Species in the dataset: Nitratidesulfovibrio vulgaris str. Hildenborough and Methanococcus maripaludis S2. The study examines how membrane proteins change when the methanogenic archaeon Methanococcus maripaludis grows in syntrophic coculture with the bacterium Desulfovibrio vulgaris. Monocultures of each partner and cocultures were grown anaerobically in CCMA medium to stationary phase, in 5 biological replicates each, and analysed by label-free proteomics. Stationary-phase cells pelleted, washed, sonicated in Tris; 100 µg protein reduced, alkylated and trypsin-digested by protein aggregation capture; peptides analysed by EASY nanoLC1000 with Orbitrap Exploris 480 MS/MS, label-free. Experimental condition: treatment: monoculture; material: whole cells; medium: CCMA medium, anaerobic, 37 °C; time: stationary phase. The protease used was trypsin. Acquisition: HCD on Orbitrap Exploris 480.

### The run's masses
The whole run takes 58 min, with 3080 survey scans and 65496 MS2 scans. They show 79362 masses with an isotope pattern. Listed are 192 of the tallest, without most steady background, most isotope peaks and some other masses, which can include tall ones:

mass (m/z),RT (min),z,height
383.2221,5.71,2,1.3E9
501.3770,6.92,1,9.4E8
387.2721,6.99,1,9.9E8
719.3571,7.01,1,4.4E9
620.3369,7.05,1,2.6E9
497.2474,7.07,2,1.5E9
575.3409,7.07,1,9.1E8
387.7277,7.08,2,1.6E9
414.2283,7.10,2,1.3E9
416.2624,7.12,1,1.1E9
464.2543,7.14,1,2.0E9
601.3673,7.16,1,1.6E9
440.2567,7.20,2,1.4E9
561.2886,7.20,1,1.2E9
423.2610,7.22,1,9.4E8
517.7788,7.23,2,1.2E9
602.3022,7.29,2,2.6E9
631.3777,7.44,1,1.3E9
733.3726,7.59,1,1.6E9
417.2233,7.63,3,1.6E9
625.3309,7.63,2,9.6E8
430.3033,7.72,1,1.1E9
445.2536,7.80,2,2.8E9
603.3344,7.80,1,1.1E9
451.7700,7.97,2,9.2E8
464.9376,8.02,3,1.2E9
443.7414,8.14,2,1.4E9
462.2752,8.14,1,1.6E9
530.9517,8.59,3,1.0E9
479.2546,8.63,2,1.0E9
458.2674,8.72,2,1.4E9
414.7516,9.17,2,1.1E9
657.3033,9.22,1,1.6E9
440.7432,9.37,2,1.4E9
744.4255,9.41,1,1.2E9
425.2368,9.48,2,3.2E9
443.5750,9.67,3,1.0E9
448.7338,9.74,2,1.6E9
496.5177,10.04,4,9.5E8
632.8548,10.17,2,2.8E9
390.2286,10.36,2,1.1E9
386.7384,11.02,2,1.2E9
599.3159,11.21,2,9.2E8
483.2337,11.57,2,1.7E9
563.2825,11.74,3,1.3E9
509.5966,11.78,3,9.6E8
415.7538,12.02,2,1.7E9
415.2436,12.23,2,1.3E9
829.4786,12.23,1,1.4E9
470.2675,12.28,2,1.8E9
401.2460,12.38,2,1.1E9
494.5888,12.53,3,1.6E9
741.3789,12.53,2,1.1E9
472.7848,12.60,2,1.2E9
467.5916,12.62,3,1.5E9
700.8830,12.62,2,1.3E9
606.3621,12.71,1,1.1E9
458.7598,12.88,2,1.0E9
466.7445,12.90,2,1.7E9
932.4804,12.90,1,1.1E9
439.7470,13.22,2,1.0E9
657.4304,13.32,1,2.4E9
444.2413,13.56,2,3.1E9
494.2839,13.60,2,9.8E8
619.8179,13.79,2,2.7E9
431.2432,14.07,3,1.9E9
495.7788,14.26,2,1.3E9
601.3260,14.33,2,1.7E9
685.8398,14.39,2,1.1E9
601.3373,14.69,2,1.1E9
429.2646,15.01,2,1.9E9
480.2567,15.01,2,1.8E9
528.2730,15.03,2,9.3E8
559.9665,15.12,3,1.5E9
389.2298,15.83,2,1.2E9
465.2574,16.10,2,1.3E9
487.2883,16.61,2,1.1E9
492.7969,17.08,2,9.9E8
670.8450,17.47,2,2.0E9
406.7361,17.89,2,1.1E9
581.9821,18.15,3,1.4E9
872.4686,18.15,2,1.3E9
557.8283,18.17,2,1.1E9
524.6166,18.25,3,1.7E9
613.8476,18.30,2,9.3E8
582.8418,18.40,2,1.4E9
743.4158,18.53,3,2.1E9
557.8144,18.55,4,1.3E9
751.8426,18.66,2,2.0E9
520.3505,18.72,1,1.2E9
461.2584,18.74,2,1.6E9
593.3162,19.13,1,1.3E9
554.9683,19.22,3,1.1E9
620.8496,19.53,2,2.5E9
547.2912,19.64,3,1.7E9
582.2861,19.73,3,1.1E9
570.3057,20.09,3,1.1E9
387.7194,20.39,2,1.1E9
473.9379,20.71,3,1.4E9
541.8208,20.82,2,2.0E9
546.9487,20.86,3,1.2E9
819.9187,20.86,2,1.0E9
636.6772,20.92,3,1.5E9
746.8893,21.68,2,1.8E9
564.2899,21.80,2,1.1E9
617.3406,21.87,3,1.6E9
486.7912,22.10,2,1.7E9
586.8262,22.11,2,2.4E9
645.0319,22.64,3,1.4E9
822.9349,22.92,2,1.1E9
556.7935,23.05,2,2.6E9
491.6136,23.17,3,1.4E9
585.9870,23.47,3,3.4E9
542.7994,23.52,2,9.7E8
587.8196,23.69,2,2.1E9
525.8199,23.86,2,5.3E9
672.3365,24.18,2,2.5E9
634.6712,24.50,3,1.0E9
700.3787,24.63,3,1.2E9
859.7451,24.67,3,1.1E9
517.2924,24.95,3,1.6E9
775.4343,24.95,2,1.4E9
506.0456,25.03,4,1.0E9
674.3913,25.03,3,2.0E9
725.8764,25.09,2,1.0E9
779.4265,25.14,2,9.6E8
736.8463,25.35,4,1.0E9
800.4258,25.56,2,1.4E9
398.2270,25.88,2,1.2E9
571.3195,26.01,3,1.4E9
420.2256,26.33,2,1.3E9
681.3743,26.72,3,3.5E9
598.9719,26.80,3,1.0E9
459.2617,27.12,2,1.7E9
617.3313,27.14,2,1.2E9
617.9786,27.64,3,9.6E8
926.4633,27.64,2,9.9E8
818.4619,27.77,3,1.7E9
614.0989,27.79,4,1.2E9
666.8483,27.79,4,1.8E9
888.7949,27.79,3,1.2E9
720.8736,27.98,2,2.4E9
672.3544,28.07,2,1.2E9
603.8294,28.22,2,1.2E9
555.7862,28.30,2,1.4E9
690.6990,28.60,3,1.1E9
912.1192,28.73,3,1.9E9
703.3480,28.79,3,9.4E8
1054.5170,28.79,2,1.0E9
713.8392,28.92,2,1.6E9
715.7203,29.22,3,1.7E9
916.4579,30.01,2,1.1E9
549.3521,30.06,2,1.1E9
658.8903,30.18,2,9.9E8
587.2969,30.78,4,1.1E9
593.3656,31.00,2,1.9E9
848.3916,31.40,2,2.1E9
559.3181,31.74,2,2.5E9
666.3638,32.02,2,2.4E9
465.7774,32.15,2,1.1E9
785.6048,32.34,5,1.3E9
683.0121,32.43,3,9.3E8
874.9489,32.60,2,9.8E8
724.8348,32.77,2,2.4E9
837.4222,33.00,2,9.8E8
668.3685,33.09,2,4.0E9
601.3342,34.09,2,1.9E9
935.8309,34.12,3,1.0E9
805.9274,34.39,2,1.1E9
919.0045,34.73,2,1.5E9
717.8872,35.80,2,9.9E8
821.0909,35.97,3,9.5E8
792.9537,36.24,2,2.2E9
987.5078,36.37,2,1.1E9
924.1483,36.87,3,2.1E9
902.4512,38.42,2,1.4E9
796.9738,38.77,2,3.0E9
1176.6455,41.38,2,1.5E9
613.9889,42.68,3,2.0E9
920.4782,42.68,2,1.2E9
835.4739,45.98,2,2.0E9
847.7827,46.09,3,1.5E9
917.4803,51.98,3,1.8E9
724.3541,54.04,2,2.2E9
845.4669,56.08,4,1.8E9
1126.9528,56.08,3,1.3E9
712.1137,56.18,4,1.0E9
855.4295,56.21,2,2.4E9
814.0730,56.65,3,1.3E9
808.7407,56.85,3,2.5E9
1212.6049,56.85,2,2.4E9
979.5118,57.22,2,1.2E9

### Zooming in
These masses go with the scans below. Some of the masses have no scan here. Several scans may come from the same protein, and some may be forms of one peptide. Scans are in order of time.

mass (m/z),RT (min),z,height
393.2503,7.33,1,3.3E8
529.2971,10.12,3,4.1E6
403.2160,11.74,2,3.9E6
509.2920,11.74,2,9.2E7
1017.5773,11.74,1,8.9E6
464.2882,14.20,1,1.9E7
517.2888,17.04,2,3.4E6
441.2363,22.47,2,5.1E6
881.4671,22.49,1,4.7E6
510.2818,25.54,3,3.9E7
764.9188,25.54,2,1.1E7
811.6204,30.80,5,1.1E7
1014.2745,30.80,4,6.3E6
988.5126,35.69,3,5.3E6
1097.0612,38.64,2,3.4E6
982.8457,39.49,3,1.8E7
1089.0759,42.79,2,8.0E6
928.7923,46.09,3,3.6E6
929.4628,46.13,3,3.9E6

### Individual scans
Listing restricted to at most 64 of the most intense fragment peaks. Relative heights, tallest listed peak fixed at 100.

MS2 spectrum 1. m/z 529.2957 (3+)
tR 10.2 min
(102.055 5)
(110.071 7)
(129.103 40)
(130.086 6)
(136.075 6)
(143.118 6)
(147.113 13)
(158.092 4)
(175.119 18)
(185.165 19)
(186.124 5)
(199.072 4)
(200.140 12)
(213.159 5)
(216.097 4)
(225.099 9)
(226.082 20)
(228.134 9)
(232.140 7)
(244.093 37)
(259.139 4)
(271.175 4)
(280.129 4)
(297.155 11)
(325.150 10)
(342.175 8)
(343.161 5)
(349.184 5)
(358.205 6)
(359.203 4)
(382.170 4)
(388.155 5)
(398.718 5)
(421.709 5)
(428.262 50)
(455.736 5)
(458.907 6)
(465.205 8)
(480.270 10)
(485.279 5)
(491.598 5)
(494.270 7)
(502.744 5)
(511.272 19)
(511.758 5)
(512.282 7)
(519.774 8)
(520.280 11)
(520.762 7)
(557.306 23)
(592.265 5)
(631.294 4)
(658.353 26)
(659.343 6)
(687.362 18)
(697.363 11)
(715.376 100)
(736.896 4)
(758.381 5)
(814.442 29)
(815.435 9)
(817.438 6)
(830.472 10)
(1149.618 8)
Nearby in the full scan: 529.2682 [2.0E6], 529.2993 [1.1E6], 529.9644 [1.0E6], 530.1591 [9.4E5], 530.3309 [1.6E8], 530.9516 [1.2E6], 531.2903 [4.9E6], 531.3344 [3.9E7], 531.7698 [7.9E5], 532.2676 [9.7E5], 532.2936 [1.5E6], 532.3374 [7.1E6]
Match: LVSHYTGIKTQPNK
Probability: 90%
Annotated peaks: {"110.071": "immonium H", "129.103": "y(1)-H2O", "130.086": "y(1)-NH3", "136.075": "immonium Y", "147.113": "y(1)", "185.165": "a(2)", "213.159": "b(2)", "342.175": "b(6)-H2O^2", "358.205": "y(3)", "491.598": "y(13)^3", "687.362": "y(12)^2", "736.896": "y(13)^2", "758.381": "b(7)", "1149.618": "y(10)"}

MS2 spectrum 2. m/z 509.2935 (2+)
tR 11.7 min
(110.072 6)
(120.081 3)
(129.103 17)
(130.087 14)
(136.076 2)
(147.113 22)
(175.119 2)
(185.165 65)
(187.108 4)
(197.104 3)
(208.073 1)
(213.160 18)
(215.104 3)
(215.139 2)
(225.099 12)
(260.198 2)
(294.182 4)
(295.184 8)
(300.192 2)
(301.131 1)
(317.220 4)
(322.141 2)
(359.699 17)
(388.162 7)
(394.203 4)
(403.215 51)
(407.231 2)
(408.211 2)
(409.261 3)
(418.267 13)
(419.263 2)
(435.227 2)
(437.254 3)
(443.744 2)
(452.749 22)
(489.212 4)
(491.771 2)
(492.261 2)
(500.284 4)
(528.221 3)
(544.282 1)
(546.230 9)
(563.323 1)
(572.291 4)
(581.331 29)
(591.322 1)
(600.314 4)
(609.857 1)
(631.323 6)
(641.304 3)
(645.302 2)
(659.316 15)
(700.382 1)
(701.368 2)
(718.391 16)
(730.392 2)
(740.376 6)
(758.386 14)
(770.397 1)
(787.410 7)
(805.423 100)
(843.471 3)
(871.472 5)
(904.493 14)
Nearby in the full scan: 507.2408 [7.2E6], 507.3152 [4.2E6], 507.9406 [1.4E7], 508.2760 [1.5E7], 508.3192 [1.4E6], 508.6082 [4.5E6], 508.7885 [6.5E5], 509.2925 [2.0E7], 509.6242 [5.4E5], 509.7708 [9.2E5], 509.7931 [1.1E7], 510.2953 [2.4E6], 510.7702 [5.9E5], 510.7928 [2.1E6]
Relative to scan 1, the neutral mass is about 568.29 Da lighter. Shared peaks include that scan's b(2), b(7) and y(1). Shifted by that mass, divided by the ion's charge: that scan's y(10) to 581.331 (y(5) here), y(12)^2 to 403.215 (y(7)^2 here), y(13)^2 to 452.749 (y(8)^2 here).
Match: LVSHYTGIK
Probability: 99%
Annotated peaks: {"110.072": "immonium H", "129.103": "y(1)-H2O", "130.087": "y(1)-NH3", "136.076": "immonium Y", "147.113": "y(1)", "185.165": "a(2)", "187.108": "internal VS", "197.104": "internal SH-CO", "213.160": "b(2)", "225.099": "internal SH", "260.198": "y(2)", "300.192": "b(3)", "301.131": "internal HY", "317.220": "y(3)", "322.141": "internal YTG", "359.699": "y(6)^2", "388.162": "internal SHY", "403.215": "y(7)^2", "418.267": "y(4)", "435.227": "internal YTGI", "437.254": "b(4)", "443.744": "y(8)-H2O^2", "452.749": "y(8)^2", "489.212": "internal SHYT", "500.284": "p-H2O^2", "563.323": "y(5)-H2O", "581.331": "y(5)", "600.314": "b(5)", "700.382": "y(6)-H2O", "701.368": "b(6)", "718.391": "y(6)", "730.392": "a(7)", "740.376": "b(7)-H2O", "758.386": "b(7)", "787.410": "y(7)-H2O", "805.423": "y(7)", "843.471": "a(8)", "871.472": "b(8)", "904.493": "y(8)"}

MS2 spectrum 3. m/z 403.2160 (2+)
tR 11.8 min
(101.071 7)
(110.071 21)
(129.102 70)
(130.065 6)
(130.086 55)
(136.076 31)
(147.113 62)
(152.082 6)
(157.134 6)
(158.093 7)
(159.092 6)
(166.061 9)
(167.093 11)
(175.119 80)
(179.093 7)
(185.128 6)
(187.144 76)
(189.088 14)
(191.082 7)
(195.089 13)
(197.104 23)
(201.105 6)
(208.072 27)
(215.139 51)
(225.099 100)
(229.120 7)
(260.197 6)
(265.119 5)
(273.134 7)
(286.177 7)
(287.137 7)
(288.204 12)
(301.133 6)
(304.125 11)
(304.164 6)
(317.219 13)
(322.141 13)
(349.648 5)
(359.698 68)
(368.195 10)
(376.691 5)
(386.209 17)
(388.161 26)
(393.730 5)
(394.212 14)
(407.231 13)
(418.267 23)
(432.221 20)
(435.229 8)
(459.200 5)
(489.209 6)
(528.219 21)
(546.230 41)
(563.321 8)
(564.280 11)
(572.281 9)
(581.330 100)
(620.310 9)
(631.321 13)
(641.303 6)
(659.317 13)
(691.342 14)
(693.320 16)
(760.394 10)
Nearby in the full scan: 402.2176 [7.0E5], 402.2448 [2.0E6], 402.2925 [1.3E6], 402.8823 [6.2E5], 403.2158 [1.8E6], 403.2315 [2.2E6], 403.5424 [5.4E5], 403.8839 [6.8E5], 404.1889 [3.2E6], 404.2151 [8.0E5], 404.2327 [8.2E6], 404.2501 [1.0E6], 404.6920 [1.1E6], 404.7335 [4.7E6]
Against scan 2, the neutral mass is about 212.15 Da lighter. The two peak together, so the shorter may have broken off the longer in the ion source. Recurring here: scan 2's y(1), y(2), y(3), y(4), y(5) and y(6)^2. Moved by the same mass: that scan's b(4) to 225.099 (b(2) here), b(5) to 388.161 (b(3) here), b(6) to 489.209 (b(4) here), b(7) to 546.230 (b(5) here), b(8) to 659.317 (b(6) here).
Match: SHYTGIK
Probability: 99%
Annotated peaks: {"110.071": "immonium H", "129.102": "y(1)-H2O", "130.086": "y(1)-NH3", "136.076": "immonium Y", "147.113": "y(1)", "197.104": "a(2)", "225.099": "b(2)", "260.197": "y(2)", "265.119": "internal YT", "273.134": "internal HY-CO", "301.133": "internal HY", "317.219": "y(3)", "322.141": "internal YTG", "359.698": "y(6)^2", "388.161": "b(3)", "394.212": "p-H2O^2", "418.267": "y(4)", "459.200": "internal HYTG", "489.209": "b(4)", "528.219": "b(5)-H2O", "546.230": "b(5)", "563.321": "y(5)-H2O", "581.330": "y(5)", "631.321": "a(6)", "641.303": "b(6)-H2O", "659.317": "b(6)"}

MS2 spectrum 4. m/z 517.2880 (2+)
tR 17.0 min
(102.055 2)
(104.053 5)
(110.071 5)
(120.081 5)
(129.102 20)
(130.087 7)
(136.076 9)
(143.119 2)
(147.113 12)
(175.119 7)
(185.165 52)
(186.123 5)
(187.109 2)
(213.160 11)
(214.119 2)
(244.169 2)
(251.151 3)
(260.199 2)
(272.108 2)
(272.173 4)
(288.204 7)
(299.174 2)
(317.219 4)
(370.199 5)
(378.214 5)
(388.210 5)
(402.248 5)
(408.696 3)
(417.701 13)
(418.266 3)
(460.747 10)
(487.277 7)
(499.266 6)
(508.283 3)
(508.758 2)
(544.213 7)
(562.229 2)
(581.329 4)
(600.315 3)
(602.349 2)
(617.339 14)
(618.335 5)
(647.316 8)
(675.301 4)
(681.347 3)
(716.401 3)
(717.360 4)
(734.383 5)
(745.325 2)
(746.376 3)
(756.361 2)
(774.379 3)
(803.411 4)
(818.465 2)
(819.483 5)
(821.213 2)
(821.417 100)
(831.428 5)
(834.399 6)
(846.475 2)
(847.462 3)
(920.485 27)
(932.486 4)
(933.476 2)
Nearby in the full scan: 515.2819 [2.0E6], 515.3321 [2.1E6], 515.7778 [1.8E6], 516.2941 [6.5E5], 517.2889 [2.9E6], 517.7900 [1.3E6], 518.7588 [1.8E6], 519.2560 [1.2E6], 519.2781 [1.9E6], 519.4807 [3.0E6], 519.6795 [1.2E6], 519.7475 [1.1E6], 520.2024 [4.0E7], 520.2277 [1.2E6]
Against scan 2, this peptide measures about 15.99 Da heavier. Recurring here: scan 2's b(2), y(1), y(2), y(3), y(4) and y(5). Shifted by that mass: scan 2's b(6) to 717.360, b(7) to 774.379, y(6) to 734.383, y(7) to 821.417, y(8) to 920.485.
Match: LVSH(+15.99)YTGIK
Probability: 90%
Annotated peaks: {"110.071": "immonium H", "129.102": "y(1)-H2O", "130.087": "y(1)-NH3", "136.076": "immonium Y", "147.113": "y(1)", "185.165": "a(2)", "187.109": "internal VS", "213.160": "b(2)", "260.199": "y(2)", "317.219": "y(3)", "418.266": "y(4)", "460.747": "y(8)^2", "508.283": "p-H2O^2", "581.329": "y(5)", "717.360": "b(6)", "734.383": "y(6)", "756.361": "b(7)-H2O", "774.379": "b(7)", "803.411": "y(7)-H2O", "821.417": "y(7)", "920.485": "y(8)"}

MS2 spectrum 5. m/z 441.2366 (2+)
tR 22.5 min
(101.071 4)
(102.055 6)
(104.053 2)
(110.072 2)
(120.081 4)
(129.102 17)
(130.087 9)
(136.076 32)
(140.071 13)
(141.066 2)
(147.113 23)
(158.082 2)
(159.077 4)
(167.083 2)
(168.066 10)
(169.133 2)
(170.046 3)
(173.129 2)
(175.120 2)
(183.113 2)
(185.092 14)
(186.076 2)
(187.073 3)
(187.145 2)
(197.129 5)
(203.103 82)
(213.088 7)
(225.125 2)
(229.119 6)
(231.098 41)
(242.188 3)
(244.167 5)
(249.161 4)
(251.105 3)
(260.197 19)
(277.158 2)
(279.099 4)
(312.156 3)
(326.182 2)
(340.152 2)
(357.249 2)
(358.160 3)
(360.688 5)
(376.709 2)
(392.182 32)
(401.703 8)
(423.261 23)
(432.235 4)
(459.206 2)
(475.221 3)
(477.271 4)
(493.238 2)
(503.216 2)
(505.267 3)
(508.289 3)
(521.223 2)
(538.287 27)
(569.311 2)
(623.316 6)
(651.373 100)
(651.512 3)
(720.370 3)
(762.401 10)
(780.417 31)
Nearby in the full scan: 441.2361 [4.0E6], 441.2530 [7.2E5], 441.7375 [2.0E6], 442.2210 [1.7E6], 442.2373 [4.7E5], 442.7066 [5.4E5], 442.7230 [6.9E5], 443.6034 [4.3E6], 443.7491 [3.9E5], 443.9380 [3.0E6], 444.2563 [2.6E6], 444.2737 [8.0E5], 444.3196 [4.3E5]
Match: TELDYLK
Probability: 99%
Annotated peaks: {"102.055": "immonium E", "129.102": "y(1)-H2O", "130.087": "y(1)-NH3", "136.076": "immonium Y", "147.113": "y(1)", "203.103": "a(2)", "213.088": "b(2)-H2O", "229.119": "internal LD", "231.098": "b(2)", "242.188": "y(2)-H2O", "251.105": "internal DY-CO", "260.197": "y(2)", "279.099": "internal DY", "340.152": "internal ELD-H2O", "358.160": "internal ELD", "392.182": "internal LDY", "423.261": "y(3)", "459.206": "b(4)", "505.267": "internal LDYL", "521.223": "internal ELDY", "538.287": "y(4)", "651.373": "y(5)", "762.401": "y(6)-H2O", "780.417": "y(6)"}

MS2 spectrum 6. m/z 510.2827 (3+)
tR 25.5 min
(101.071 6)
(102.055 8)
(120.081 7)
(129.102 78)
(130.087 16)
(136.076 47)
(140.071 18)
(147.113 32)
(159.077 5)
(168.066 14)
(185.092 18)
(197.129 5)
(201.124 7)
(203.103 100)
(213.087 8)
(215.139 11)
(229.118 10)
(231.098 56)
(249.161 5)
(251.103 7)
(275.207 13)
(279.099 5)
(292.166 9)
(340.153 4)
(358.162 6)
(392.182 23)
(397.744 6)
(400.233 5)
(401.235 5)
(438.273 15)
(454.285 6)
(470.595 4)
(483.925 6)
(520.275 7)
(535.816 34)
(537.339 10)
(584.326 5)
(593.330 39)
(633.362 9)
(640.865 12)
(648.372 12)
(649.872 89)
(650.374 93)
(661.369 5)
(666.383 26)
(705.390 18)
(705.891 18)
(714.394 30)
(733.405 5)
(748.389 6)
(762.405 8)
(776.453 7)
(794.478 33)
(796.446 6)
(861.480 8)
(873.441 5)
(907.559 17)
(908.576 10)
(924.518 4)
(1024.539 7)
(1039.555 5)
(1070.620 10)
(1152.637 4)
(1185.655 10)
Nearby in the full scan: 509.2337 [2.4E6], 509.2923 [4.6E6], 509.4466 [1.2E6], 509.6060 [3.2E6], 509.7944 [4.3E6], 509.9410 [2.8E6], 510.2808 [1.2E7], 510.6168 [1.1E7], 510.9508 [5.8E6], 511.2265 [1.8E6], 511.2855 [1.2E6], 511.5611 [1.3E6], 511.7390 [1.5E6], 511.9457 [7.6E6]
Relative to scan 5, the neutral mass is about 647.37 Da heavier. Recurring here: scan 5's b(2) and y(1). Moved by the same mass: that scan's y(2) to 907.559 (y(7) here), y(3) to 1070.620 (y(8) here), y(4) to 1185.655 (y(9) here).
Match: TELDYLKEVYKK
Probability: 99%
Annotated peaks: {"102.055": "immonium E", "129.102": "y(1)-H2O", "130.087": "y(1)-NH3", "136.076": "immonium Y", "147.113": "y(1)", "201.124": "internal LD-CO", "203.103": "a(2)", "213.087": "b(2)-H2O", "229.118": "internal LD", "231.098": "b(2)", "251.103": "internal DY-CO", "275.207": "y(2)", "279.099": "internal DY", "292.166": "internal YK", "340.153": "internal ELD-H2O", "358.162": "internal ELD", "392.182": "internal LDY", "397.744": "y(6)^2", "438.273": "y(3)", "454.285": "y(7)^2", "520.275": "internal DYLK", "535.816": "y(8)^2", "537.339": "y(4)", "584.326": "y(9)-H2O^2", "593.330": "y(9)^2", "640.865": "y(10)-H2O^2", "648.372": "y(5)-H2O", "649.872": "y(10)^2", "650.374": "y(10)^2+i", "666.383": "y(5)", "705.390": "y(11)-H2O^2", "705.891": "y(11)-H2O^2+i", "714.394": "y(11)^2", "794.478": "y(6)", "907.559": "y(7)", "1070.620": "y(8)", "1185.655": "y(9)"}

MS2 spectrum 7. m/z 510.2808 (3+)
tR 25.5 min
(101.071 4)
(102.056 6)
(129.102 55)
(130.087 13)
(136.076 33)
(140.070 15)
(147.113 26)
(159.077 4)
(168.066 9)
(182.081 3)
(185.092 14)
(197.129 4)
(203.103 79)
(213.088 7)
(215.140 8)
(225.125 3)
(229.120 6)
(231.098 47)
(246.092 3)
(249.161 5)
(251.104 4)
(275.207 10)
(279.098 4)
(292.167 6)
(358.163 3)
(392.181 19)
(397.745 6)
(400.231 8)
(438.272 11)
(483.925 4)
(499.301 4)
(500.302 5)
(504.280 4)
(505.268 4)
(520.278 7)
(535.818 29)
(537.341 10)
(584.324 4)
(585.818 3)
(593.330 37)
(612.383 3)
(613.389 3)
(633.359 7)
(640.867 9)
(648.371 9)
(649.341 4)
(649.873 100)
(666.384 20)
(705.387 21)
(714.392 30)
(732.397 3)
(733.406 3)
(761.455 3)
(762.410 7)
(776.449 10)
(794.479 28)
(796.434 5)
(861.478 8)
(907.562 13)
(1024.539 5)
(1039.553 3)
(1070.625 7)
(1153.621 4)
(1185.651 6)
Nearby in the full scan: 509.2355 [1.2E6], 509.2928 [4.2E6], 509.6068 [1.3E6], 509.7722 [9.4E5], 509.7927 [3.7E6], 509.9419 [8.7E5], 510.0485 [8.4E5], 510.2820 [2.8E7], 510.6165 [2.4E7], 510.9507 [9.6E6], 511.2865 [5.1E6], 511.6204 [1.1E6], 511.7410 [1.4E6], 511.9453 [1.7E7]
The same precursor as scan 6 and at about the same time. The peaks in common include scan 6's y(6)^2, y(7), y(8), y(8)^2, y(9), y(9)^2, y(10)^2 and y(11)^2.
Match: TELDYLKEVYKK
Probability: 99%
Annotated peaks: {"102.056": "immonium E", "129.102": "y(1)-H2O", "130.087": "y(1)-NH3", "136.076": "immonium Y", "147.113": "y(1)", "203.103": "a(2)", "213.088": "b(2)-H2O", "229.120": "internal LD", "231.098": "b(2)", "251.104": "internal DY-CO", "275.207": "y(2)", "279.098": "internal DY", "292.167": "internal YK", "358.163": "internal ELD", "392.181": "internal LDY", "397.745": "y(6)^2", "438.272": "y(3)", "504.280": "p-H2O^3", "505.268": "internal LDYL", "520.278": "internal DYLK", "535.818": "y(8)^2", "537.341": "y(4)", "584.324": "y(9)-H2O^2", "593.330": "y(9)^2", "640.867": "y(10)-H2O^2", "648.371": "y(5)-H2O", "649.873": "y(10)^2", "666.384": "y(5)", "705.387": "y(11)-H2O^2", "714.392": "y(11)^2", "794.479": "y(6)", "907.562": "y(7)", "1070.625": "y(8)", "1185.651": "y(9)"}

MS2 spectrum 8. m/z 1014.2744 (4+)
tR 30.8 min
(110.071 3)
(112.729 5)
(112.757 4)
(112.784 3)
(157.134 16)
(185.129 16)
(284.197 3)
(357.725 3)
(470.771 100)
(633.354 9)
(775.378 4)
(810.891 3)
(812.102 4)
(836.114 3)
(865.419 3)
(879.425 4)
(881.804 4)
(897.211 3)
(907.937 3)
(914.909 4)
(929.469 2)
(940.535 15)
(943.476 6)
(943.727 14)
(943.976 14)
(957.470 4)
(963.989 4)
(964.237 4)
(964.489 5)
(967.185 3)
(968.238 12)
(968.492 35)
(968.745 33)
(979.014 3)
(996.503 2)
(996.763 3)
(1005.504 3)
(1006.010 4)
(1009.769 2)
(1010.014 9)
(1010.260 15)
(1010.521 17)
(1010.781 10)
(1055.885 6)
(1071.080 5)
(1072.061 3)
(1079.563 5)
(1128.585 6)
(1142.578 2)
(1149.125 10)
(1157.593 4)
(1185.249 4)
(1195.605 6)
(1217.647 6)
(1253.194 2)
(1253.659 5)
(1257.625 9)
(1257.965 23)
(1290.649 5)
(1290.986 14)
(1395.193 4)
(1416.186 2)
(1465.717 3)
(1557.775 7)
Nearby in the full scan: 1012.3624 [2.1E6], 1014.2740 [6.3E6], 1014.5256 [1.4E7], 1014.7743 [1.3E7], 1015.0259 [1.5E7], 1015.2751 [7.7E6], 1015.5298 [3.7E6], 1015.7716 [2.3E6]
Match: AIVGENSFAHESGIHAHGVLANALTYEPIDPEIVGNRR
Probability: 90%
Annotated peaks: {"110.071": "immonium H", "157.134": "a(2)", "185.129": "b(2)", "284.197": "b(3)", "357.725": "y(6)^2", "470.771": "y(8)^2", "633.354": "y(11)^2", "775.378": "b(15)^2", "810.891": "b(16)^2", "812.102": "y(22)^3", "879.425": "b(17)^2", "907.937": "b(18)^2", "940.535": "y(8)", "943.476": "y(35)^4", "943.727": "y(35)^4+i", "943.976": "y(35)^4+2i", "957.470": "b(19)^2", "967.185": "y(27)^3", "968.238": "y(36)^4", "968.492": "y(36)^4+i", "968.745": "y(36)^4+2i", "979.014": "y(17)^2", "1005.504": "b(20)-NH3^2", "1006.010": "y(18)-NH3^2", "1009.769": "p-H2O^4", "1010.014": "p-NH3^4", "1010.260": "p-NH3^4+i", "1055.885": "y(29)^3", "1071.080": "y(19)^2", "1079.563": "y(30)^3", "1128.585": "y(31)^3", "1149.125": "y(21)^2", "1157.593": "y(32)^3", "1195.605": "y(33)^3", "1217.647": "y(22)^2", "1257.625": "y(35)^3", "1257.965": "y(35)^3+i", "1290.649": "y(36)^3", "1290.986": "y(36)^3+i", "1395.193": "b(27)^2"}

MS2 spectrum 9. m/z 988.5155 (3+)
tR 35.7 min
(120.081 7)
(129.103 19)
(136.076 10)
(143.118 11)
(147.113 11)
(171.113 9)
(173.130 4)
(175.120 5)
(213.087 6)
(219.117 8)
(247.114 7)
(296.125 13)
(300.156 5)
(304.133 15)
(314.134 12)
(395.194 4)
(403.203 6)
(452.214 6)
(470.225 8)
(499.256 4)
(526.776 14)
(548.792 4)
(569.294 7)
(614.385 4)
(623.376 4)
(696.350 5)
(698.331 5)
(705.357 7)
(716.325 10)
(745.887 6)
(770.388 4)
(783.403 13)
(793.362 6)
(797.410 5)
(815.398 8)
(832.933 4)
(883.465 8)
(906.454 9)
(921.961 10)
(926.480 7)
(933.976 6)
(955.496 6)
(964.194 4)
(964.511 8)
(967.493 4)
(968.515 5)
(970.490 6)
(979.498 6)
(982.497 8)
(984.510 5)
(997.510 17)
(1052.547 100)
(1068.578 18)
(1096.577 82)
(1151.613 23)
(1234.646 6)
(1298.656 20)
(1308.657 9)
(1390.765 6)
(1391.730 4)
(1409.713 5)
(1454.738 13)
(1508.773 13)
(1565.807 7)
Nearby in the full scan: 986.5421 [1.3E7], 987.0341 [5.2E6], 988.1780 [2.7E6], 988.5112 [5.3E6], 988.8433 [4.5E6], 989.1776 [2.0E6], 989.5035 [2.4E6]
Match: AVEAGADRINVPDTVGVM(+15.99)VPNSMSYLIK selected as M+1
Probability: 99%
Annotated peaks: {"129.103": "y(1)-H2O", "136.076": "immonium Y", "143.118": "a(2)", "147.113": "y(1)", "171.113": "b(2)", "213.087": "internal PD", "219.117": "internal VM(+15.99)-CO", "247.114": "internal VM(+15.99)", "296.125": "internal PDT-H2O", "300.156": "b(3)", "304.133": "internal GVM(+15.99)", "314.134": "internal PDT", "403.203": "internal VGVM(+15.99)", "470.225": "internal PDTVG", "499.256": "b(6)", "526.776": "y(9)^2", "548.792": "b(11)^2", "569.294": "internal PDTVGV", "623.376": "y(5)", "696.350": "b(14)-H2O^2", "705.357": "b(14)^2", "745.887": "b(15)-H2O^2", "770.388": "b(8)", "783.403": "b(16)^2", "832.933": "b(17)^2", "883.465": "b(9)", "906.454": "b(18)^2", "933.976": "y(17)^2", "955.496": "y(8)", "979.498": "b(10)-H2O", "982.497": "p-NH3^3", "997.510": "b(10)", "1052.547": "y(9)", "1068.578": "a(11)", "1096.577": "b(11)", "1151.613": "y(10)", "1234.646": "y(11)-CH4SO", "1298.656": "y(11)", "1308.657": "b(13)", "1409.713": "b(14)", "1454.738": "y(13)", "1508.773": "b(15)", "1565.807": "b(16)"}

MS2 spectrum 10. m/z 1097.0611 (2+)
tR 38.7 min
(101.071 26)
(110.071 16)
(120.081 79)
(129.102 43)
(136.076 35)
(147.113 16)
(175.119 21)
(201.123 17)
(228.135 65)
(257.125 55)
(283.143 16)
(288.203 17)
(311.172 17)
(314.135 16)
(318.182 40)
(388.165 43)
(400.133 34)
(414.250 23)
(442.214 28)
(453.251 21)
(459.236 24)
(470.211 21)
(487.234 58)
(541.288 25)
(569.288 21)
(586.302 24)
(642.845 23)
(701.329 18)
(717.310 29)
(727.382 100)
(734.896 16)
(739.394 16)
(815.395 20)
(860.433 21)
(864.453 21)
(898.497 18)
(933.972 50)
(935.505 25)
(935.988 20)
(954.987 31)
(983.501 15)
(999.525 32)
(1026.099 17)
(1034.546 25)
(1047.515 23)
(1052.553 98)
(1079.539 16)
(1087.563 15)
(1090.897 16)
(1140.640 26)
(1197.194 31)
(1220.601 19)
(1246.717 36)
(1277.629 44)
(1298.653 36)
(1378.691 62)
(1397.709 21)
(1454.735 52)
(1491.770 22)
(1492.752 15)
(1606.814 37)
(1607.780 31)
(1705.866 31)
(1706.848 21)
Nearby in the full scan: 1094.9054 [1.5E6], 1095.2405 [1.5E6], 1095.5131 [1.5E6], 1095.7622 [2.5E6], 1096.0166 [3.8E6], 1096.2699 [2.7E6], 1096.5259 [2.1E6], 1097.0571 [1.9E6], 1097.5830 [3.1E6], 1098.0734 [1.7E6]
Match: INVPDTVGVM(+15.99)VPNSMSYLIK
Probability: 90%
Annotated peaks: {"129.102": "y(1)-H2O", "136.076": "immonium Y", "147.113": "y(1)", "228.135": "b(2)", "311.172": "internal NVP", "314.135": "internal PDT", "739.394": "b(7)", "933.972": "y(17)^2", "983.501": "y(18)^2", "1034.546": "y(9)-H2O", "1052.553": "y(9)", "1298.653": "y(11)", "1397.709": "y(12)", "1454.735": "y(13)"}

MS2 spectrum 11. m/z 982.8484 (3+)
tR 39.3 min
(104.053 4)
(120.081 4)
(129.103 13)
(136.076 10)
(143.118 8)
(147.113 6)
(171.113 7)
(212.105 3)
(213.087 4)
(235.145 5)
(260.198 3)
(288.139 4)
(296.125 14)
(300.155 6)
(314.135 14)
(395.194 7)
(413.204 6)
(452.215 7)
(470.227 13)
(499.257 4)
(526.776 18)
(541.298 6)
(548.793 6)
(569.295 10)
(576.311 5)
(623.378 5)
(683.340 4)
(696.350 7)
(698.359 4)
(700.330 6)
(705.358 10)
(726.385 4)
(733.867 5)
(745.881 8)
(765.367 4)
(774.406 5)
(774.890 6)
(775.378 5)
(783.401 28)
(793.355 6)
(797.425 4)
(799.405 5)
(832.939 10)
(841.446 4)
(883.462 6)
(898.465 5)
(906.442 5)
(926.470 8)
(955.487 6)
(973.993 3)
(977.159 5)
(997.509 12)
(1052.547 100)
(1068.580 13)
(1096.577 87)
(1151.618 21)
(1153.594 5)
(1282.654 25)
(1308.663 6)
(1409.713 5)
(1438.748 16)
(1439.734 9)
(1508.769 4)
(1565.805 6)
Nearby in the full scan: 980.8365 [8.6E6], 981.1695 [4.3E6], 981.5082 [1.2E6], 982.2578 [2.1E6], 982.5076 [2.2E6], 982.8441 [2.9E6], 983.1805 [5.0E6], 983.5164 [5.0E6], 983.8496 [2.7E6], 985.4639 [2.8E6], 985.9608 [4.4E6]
Match: AVEAGADRINVPDTVGVMVPNSMSYLIK
Probability: 99%
Annotated peaks: {"104.053": "immonium M", "129.103": "y(1)-H2O", "136.076": "immonium Y", "143.118": "a(2)", "147.113": "y(1)", "171.113": "b(2)", "212.105": "internal PN", "213.087": "internal PD", "260.198": "y(2)", "288.139": "internal GVM", "296.125": "internal PDT-H2O", "300.155": "b(3)", "314.135": "internal PDT", "413.204": "internal VPDT", "470.227": "internal PDTVG", "499.257": "b(6)", "526.776": "y(9)^2", "548.793": "b(11)^2", "569.295": "internal PDTVGV", "576.311": "y(10)^2", "623.378": "y(5)", "696.350": "b(14)-H2O^2", "705.358": "b(14)^2", "745.881": "b(15)-H2O^2", "774.406": "b(16)-H2O^2", "774.890": "b(16)-NH3^2", "783.401": "b(16)^2", "832.939": "b(17)^2", "841.446": "y(7)", "883.462": "b(9)", "898.465": "b(18)^2", "955.487": "y(8)", "977.159": "p-NH3^3", "997.509": "b(10)", "1052.547": "y(9)", "1068.580": "a(11)", "1096.577": "b(11)", "1151.618": "y(10)", "1282.654": "y(11)", "1308.663": "b(13)", "1409.713": "b(14)", "1438.748": "y(13)", "1508.769": "b(15)", "1565.805": "b(16)"}

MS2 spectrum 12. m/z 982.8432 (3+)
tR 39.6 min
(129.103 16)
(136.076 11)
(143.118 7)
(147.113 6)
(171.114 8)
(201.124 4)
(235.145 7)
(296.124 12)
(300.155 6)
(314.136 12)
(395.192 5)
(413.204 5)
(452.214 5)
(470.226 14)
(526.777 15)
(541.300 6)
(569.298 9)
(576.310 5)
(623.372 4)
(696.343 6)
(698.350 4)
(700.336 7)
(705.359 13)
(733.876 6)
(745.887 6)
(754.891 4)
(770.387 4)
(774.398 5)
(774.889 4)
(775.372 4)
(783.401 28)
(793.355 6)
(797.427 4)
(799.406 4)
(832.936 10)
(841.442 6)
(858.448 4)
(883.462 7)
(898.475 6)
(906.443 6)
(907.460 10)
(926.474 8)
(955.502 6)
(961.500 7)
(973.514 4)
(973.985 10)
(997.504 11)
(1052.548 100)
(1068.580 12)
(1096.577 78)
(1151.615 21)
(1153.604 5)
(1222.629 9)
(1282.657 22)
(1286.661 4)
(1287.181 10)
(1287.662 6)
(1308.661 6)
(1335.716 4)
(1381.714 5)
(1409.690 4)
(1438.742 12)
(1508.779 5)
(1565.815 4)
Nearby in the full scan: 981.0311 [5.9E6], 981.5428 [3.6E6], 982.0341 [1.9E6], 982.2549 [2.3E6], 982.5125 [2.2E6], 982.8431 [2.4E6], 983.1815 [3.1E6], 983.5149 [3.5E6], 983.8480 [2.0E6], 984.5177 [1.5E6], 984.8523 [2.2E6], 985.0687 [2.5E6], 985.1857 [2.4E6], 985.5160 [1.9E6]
Same precursor as scan 11 and at about the same time. Recurring here: scan 11's y(7), y(8), y(9), y(9)^2, y(10), y(10)^2, y(11) and y(13).
Match: AVEAGADRINVPDTVGVMVPNSMSYLIK
Probability: 99%
Annotated peaks: {"129.103": "y(1)-H2O", "136.076": "immonium Y", "143.118": "a(2)", "147.113": "y(1)", "171.114": "b(2)", "201.124": "internal TV", "296.124": "internal PDT-H2O", "300.155": "b(3)", "314.136": "internal PDT", "413.204": "internal VPDT", "470.226": "internal PDTVG", "526.777": "y(9)^2", "569.298": "internal PDTVGV", "576.310": "y(10)^2", "623.372": "y(5)", "696.343": "b(14)-H2O^2", "705.359": "b(14)^2", "745.887": "b(15)-H2O^2", "754.891": "b(15)^2", "770.387": "b(8)", "774.398": "b(16)-H2O^2", "774.889": "b(16)-NH3^2", "783.401": "b(16)^2", "832.936": "b(17)^2", "841.442": "y(7)", "883.462": "b(9)", "955.502": "y(8)", "997.504": "b(10)", "1052.548": "y(9)", "1068.580": "a(11)", "1096.577": "b(11)", "1151.615": "y(10)", "1282.657": "y(11)", "1308.661": "b(13)", "1381.714": "y(12)", "1409.690": "b(14)", "1438.742": "y(13)", "1508.779": "b(15)", "1565.815": "b(16)"}

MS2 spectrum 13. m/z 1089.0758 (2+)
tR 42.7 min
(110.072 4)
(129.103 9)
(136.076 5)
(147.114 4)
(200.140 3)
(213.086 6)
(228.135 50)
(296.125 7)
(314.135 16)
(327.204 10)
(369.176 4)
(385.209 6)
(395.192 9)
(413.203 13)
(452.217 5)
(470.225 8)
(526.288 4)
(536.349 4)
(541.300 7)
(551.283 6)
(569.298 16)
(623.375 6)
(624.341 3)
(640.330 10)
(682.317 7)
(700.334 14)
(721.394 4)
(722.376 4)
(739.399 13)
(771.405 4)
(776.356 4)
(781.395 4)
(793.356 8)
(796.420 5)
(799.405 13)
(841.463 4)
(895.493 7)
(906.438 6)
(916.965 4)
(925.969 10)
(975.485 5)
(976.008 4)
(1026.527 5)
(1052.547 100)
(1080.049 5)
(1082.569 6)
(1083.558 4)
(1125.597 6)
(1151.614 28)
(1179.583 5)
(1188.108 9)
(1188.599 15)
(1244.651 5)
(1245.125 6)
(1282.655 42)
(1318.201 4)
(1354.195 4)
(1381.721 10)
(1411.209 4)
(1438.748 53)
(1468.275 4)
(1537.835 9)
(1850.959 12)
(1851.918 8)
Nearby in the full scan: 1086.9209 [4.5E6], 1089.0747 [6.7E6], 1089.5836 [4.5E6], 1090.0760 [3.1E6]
Against scan 10, this peptide measures about 15.97 Da lighter. Shared peaks include scan 10's b(2), b(7), y(1) and y(9). Shifted by that mass, divided by the ion's charge: that scan's y(11) to 1282.655, y(12) to 1381.721, y(13) to 1438.748, y(17)^2 to 925.969.
Match: INVPDTVGVMVPNSMSYLIK
Probability: 99%
Annotated peaks: {"129.103": "y(1)-H2O", "136.076": "immonium Y", "147.114": "y(1)", "200.140": "a(2)", "213.086": "internal PD", "228.135": "b(2)", "296.125": "internal PDT-H2O", "314.135": "internal PDT", "327.204": "b(3)", "413.203": "internal VPDT", "470.225": "internal PDTVG", "536.349": "y(4)", "569.298": "internal PDTVGV", "623.375": "y(5)", "640.330": "b(6)", "721.394": "b(7)-H2O", "722.376": "b(7)-NH3", "739.399": "b(7)", "796.420": "b(8)", "841.463": "y(7)", "895.493": "b(9)", "916.965": "y(17)-H2O^2", "925.969": "y(17)^2", "1026.527": "b(10)", "1052.547": "y(9)", "1080.049": "p-H2O^2", "1125.597": "b(11)", "1151.614": "y(10)", "1282.655": "y(11)", "1381.721": "y(12)", "1438.748": "y(13)", "1537.835": "y(14)", "1850.959": "y(17)"}

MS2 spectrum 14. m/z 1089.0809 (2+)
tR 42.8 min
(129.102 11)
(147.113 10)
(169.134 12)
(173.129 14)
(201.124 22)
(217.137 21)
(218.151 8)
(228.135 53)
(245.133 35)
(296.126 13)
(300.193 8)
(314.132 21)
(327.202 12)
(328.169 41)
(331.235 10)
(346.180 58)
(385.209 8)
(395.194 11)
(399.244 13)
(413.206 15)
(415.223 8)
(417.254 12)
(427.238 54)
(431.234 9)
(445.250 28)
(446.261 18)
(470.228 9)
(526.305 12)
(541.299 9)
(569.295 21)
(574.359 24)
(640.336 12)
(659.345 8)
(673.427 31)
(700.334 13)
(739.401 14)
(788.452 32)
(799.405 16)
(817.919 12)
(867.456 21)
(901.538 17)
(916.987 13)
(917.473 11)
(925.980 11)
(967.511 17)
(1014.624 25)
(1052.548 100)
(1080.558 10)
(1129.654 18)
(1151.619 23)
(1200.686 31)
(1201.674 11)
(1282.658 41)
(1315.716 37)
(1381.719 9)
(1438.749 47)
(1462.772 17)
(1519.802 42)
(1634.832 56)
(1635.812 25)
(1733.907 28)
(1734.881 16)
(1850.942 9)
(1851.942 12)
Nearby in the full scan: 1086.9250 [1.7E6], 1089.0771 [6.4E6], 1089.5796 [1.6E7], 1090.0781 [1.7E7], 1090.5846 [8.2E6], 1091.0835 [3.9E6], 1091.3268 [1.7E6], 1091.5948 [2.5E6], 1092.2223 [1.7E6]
The same precursor as scan 13 and at about the same time. Shared peaks include that scan's y(1), y(9), y(10), y(11), y(12), y(13), y(17) and y(17)^2.
Match: INVPDTVGVMVPNSMSYLIK
Probability: 90%
Annotated peaks: {"129.102": "y(1)-H2O", "147.113": "y(1)", "228.135": "b(2)", "327.202": "b(3)", "328.169": "internal MVP", "413.206": "internal VPDT", "427.238": "internal VMVP", "470.228": "internal PDTVG", "569.295": "internal PDTVGV", "640.336": "b(6)", "739.401": "b(7)", "917.473": "y(17)-NH3^2", "925.980": "y(17)^2", "1052.548": "y(9)", "1080.558": "p-NH3^2", "1151.619": "y(10)", "1282.658": "y(11)", "1381.719": "y(12)", "1438.749": "y(13)", "1519.802": "y(14)-H2O", "1850.942": "y(17)", "1851.942": "y(17)+i"}

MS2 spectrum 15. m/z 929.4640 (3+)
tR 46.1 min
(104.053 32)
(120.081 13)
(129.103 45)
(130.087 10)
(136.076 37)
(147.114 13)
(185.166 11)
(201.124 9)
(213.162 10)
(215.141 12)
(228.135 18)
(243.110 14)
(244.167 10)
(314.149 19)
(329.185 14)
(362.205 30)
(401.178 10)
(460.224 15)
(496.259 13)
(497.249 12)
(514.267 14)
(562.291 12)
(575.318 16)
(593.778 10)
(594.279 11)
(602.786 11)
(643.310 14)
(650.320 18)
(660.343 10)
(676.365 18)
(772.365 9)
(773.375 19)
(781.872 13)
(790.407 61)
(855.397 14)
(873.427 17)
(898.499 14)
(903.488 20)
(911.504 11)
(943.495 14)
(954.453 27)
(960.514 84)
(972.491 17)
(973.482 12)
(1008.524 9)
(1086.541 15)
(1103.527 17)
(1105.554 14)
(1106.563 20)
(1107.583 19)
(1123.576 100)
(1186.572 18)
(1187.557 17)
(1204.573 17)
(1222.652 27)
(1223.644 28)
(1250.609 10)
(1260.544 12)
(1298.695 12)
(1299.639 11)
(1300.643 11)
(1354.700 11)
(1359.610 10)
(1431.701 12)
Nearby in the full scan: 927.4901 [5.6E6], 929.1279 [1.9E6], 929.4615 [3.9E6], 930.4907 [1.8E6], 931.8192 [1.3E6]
Match: AGNASLEETVMTLNMVYGINTNVNTK selected as M+2
Probability: 99%
Annotated peaks: {"104.053": "immonium M", "129.103": "y(1)-H2O", "130.087": "y(1)-NH3", "136.076": "immonium Y", "147.114": "y(1)", "201.124": "internal SL", "215.141": "internal TL", "228.135": "internal LN", "243.110": "b(3)", "314.149": "b(4)", "329.185": "internal TLN", "362.205": "y(3)", "401.178": "b(5)", "460.224": "internal MTLN", "496.259": "b(6)-H2O", "514.267": "b(6)", "562.291": "y(10)^2", "575.318": "y(5)", "643.310": "b(7)", "676.365": "y(6)", "772.365": "b(8)", "773.375": "y(7)-NH3", "790.407": "y(7)", "855.397": "b(9)-H2O", "903.488": "y(8)", "943.495": "y(9)-NH3", "954.453": "b(10)-H2O", "960.514": "y(9)", "1103.527": "b(11)", "1105.554": "y(10)-H2O", "1106.563": "y(10)-NH3", "1123.576": "y(10)", "1204.573": "b(12)", "1222.652": "y(11)", "1299.639": "b(13)-H2O", "1300.643": "b(13)-H2O+i", "1431.701": "b(14)"}

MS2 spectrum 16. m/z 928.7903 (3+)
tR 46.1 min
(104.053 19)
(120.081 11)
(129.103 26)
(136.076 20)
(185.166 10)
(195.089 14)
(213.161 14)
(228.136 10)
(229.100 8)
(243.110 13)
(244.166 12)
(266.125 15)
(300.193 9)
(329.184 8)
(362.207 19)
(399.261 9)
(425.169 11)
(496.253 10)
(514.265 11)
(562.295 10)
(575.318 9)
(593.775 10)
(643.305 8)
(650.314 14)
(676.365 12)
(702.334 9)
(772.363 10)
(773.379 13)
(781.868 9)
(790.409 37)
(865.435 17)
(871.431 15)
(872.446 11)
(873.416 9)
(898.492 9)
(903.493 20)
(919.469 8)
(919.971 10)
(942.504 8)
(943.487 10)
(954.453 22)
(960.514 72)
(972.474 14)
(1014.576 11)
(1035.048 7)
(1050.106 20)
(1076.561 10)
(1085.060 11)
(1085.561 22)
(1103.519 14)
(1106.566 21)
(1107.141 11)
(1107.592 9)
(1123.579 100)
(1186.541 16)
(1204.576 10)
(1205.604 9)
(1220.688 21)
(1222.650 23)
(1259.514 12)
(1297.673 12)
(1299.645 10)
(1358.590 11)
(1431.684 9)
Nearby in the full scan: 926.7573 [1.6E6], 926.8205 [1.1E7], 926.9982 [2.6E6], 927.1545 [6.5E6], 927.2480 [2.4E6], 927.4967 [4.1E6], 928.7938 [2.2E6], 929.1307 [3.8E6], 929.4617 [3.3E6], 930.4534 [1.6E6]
Match: AGNASLEETVMTLNMVYGINTNVNTK
Probability: 99%
Annotated peaks: {"104.053": "immonium M", "129.103": "y(1)-H2O", "136.076": "immonium Y", "228.136": "internal LN", "243.110": "b(3)", "329.184": "internal TLN", "362.207": "y(3)", "496.253": "b(6)-H2O", "514.265": "b(6)", "562.295": "y(10)^2", "575.318": "y(5)", "643.305": "b(7)", "676.365": "y(6)", "773.379": "y(7)-NH3", "790.409": "y(7)", "903.493": "y(8)", "942.504": "y(9)-H2O", "943.487": "y(9)-NH3", "954.453": "b(10)-H2O", "960.514": "y(9)", "972.474": "b(10)", "1123.579": "y(10)", "1186.541": "b(12)-H2O", "1222.650": "y(11)", "1431.684": "b(14)"}

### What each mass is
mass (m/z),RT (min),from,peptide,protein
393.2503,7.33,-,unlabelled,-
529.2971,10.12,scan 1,LVSHYTGIKTQPNK,leuA
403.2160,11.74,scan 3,SHYTGIK,leuA
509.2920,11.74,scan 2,LVSHYTGIK,leuA
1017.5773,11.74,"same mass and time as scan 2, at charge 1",LVSHYTGIK,leuA
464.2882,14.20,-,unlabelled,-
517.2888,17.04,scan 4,LVSH(+15.99)YTGIK,leuA
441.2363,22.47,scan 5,TELDYLK,leuA
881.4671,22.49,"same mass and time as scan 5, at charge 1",TELDYLK,leuA
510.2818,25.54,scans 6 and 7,TELDYLKEVYKK,leuA
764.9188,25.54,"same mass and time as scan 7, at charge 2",TELDYLKEVYKK,leuA
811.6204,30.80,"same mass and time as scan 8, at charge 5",AIVGENSFAHESGIHAHGVLANALTYEPIDPEIVGNRR,leuA
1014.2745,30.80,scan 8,AIVGENSFAHESGIHAHGVLANALTYEPIDPEIVGNRR,leuA
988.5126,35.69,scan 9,AVEAGADRINVPDTVGVM(+15.99)VPNSMSYLIK selected as M+1,leuA
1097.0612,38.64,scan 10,INVPDTVGVM(+15.99)VPNSMSYLIK,leuA
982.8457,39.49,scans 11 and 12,AVEAGADRINVPDTVGVMVPNSMSYLIK,leuA
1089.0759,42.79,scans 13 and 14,INVPDTVGVMVPNSMSYLIK,leuA
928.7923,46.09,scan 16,AGNASLEETVMTLNMVYGINTNVNTK,leuA
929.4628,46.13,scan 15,AGNASLEETVMTLNMVYGINTNVNTK selected as M+2,leuA

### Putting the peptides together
- Scans 1, 2, 3, 4, 5, 6, 7, 8, 9, 10, 11, 12, 13, 14, 15 and 16: 9 peptides of 2-isopropylmalate synthase (leuA, Q6LYC8). These scans cover residues 161-200, 247-272 and 280-331 of its 514 residues.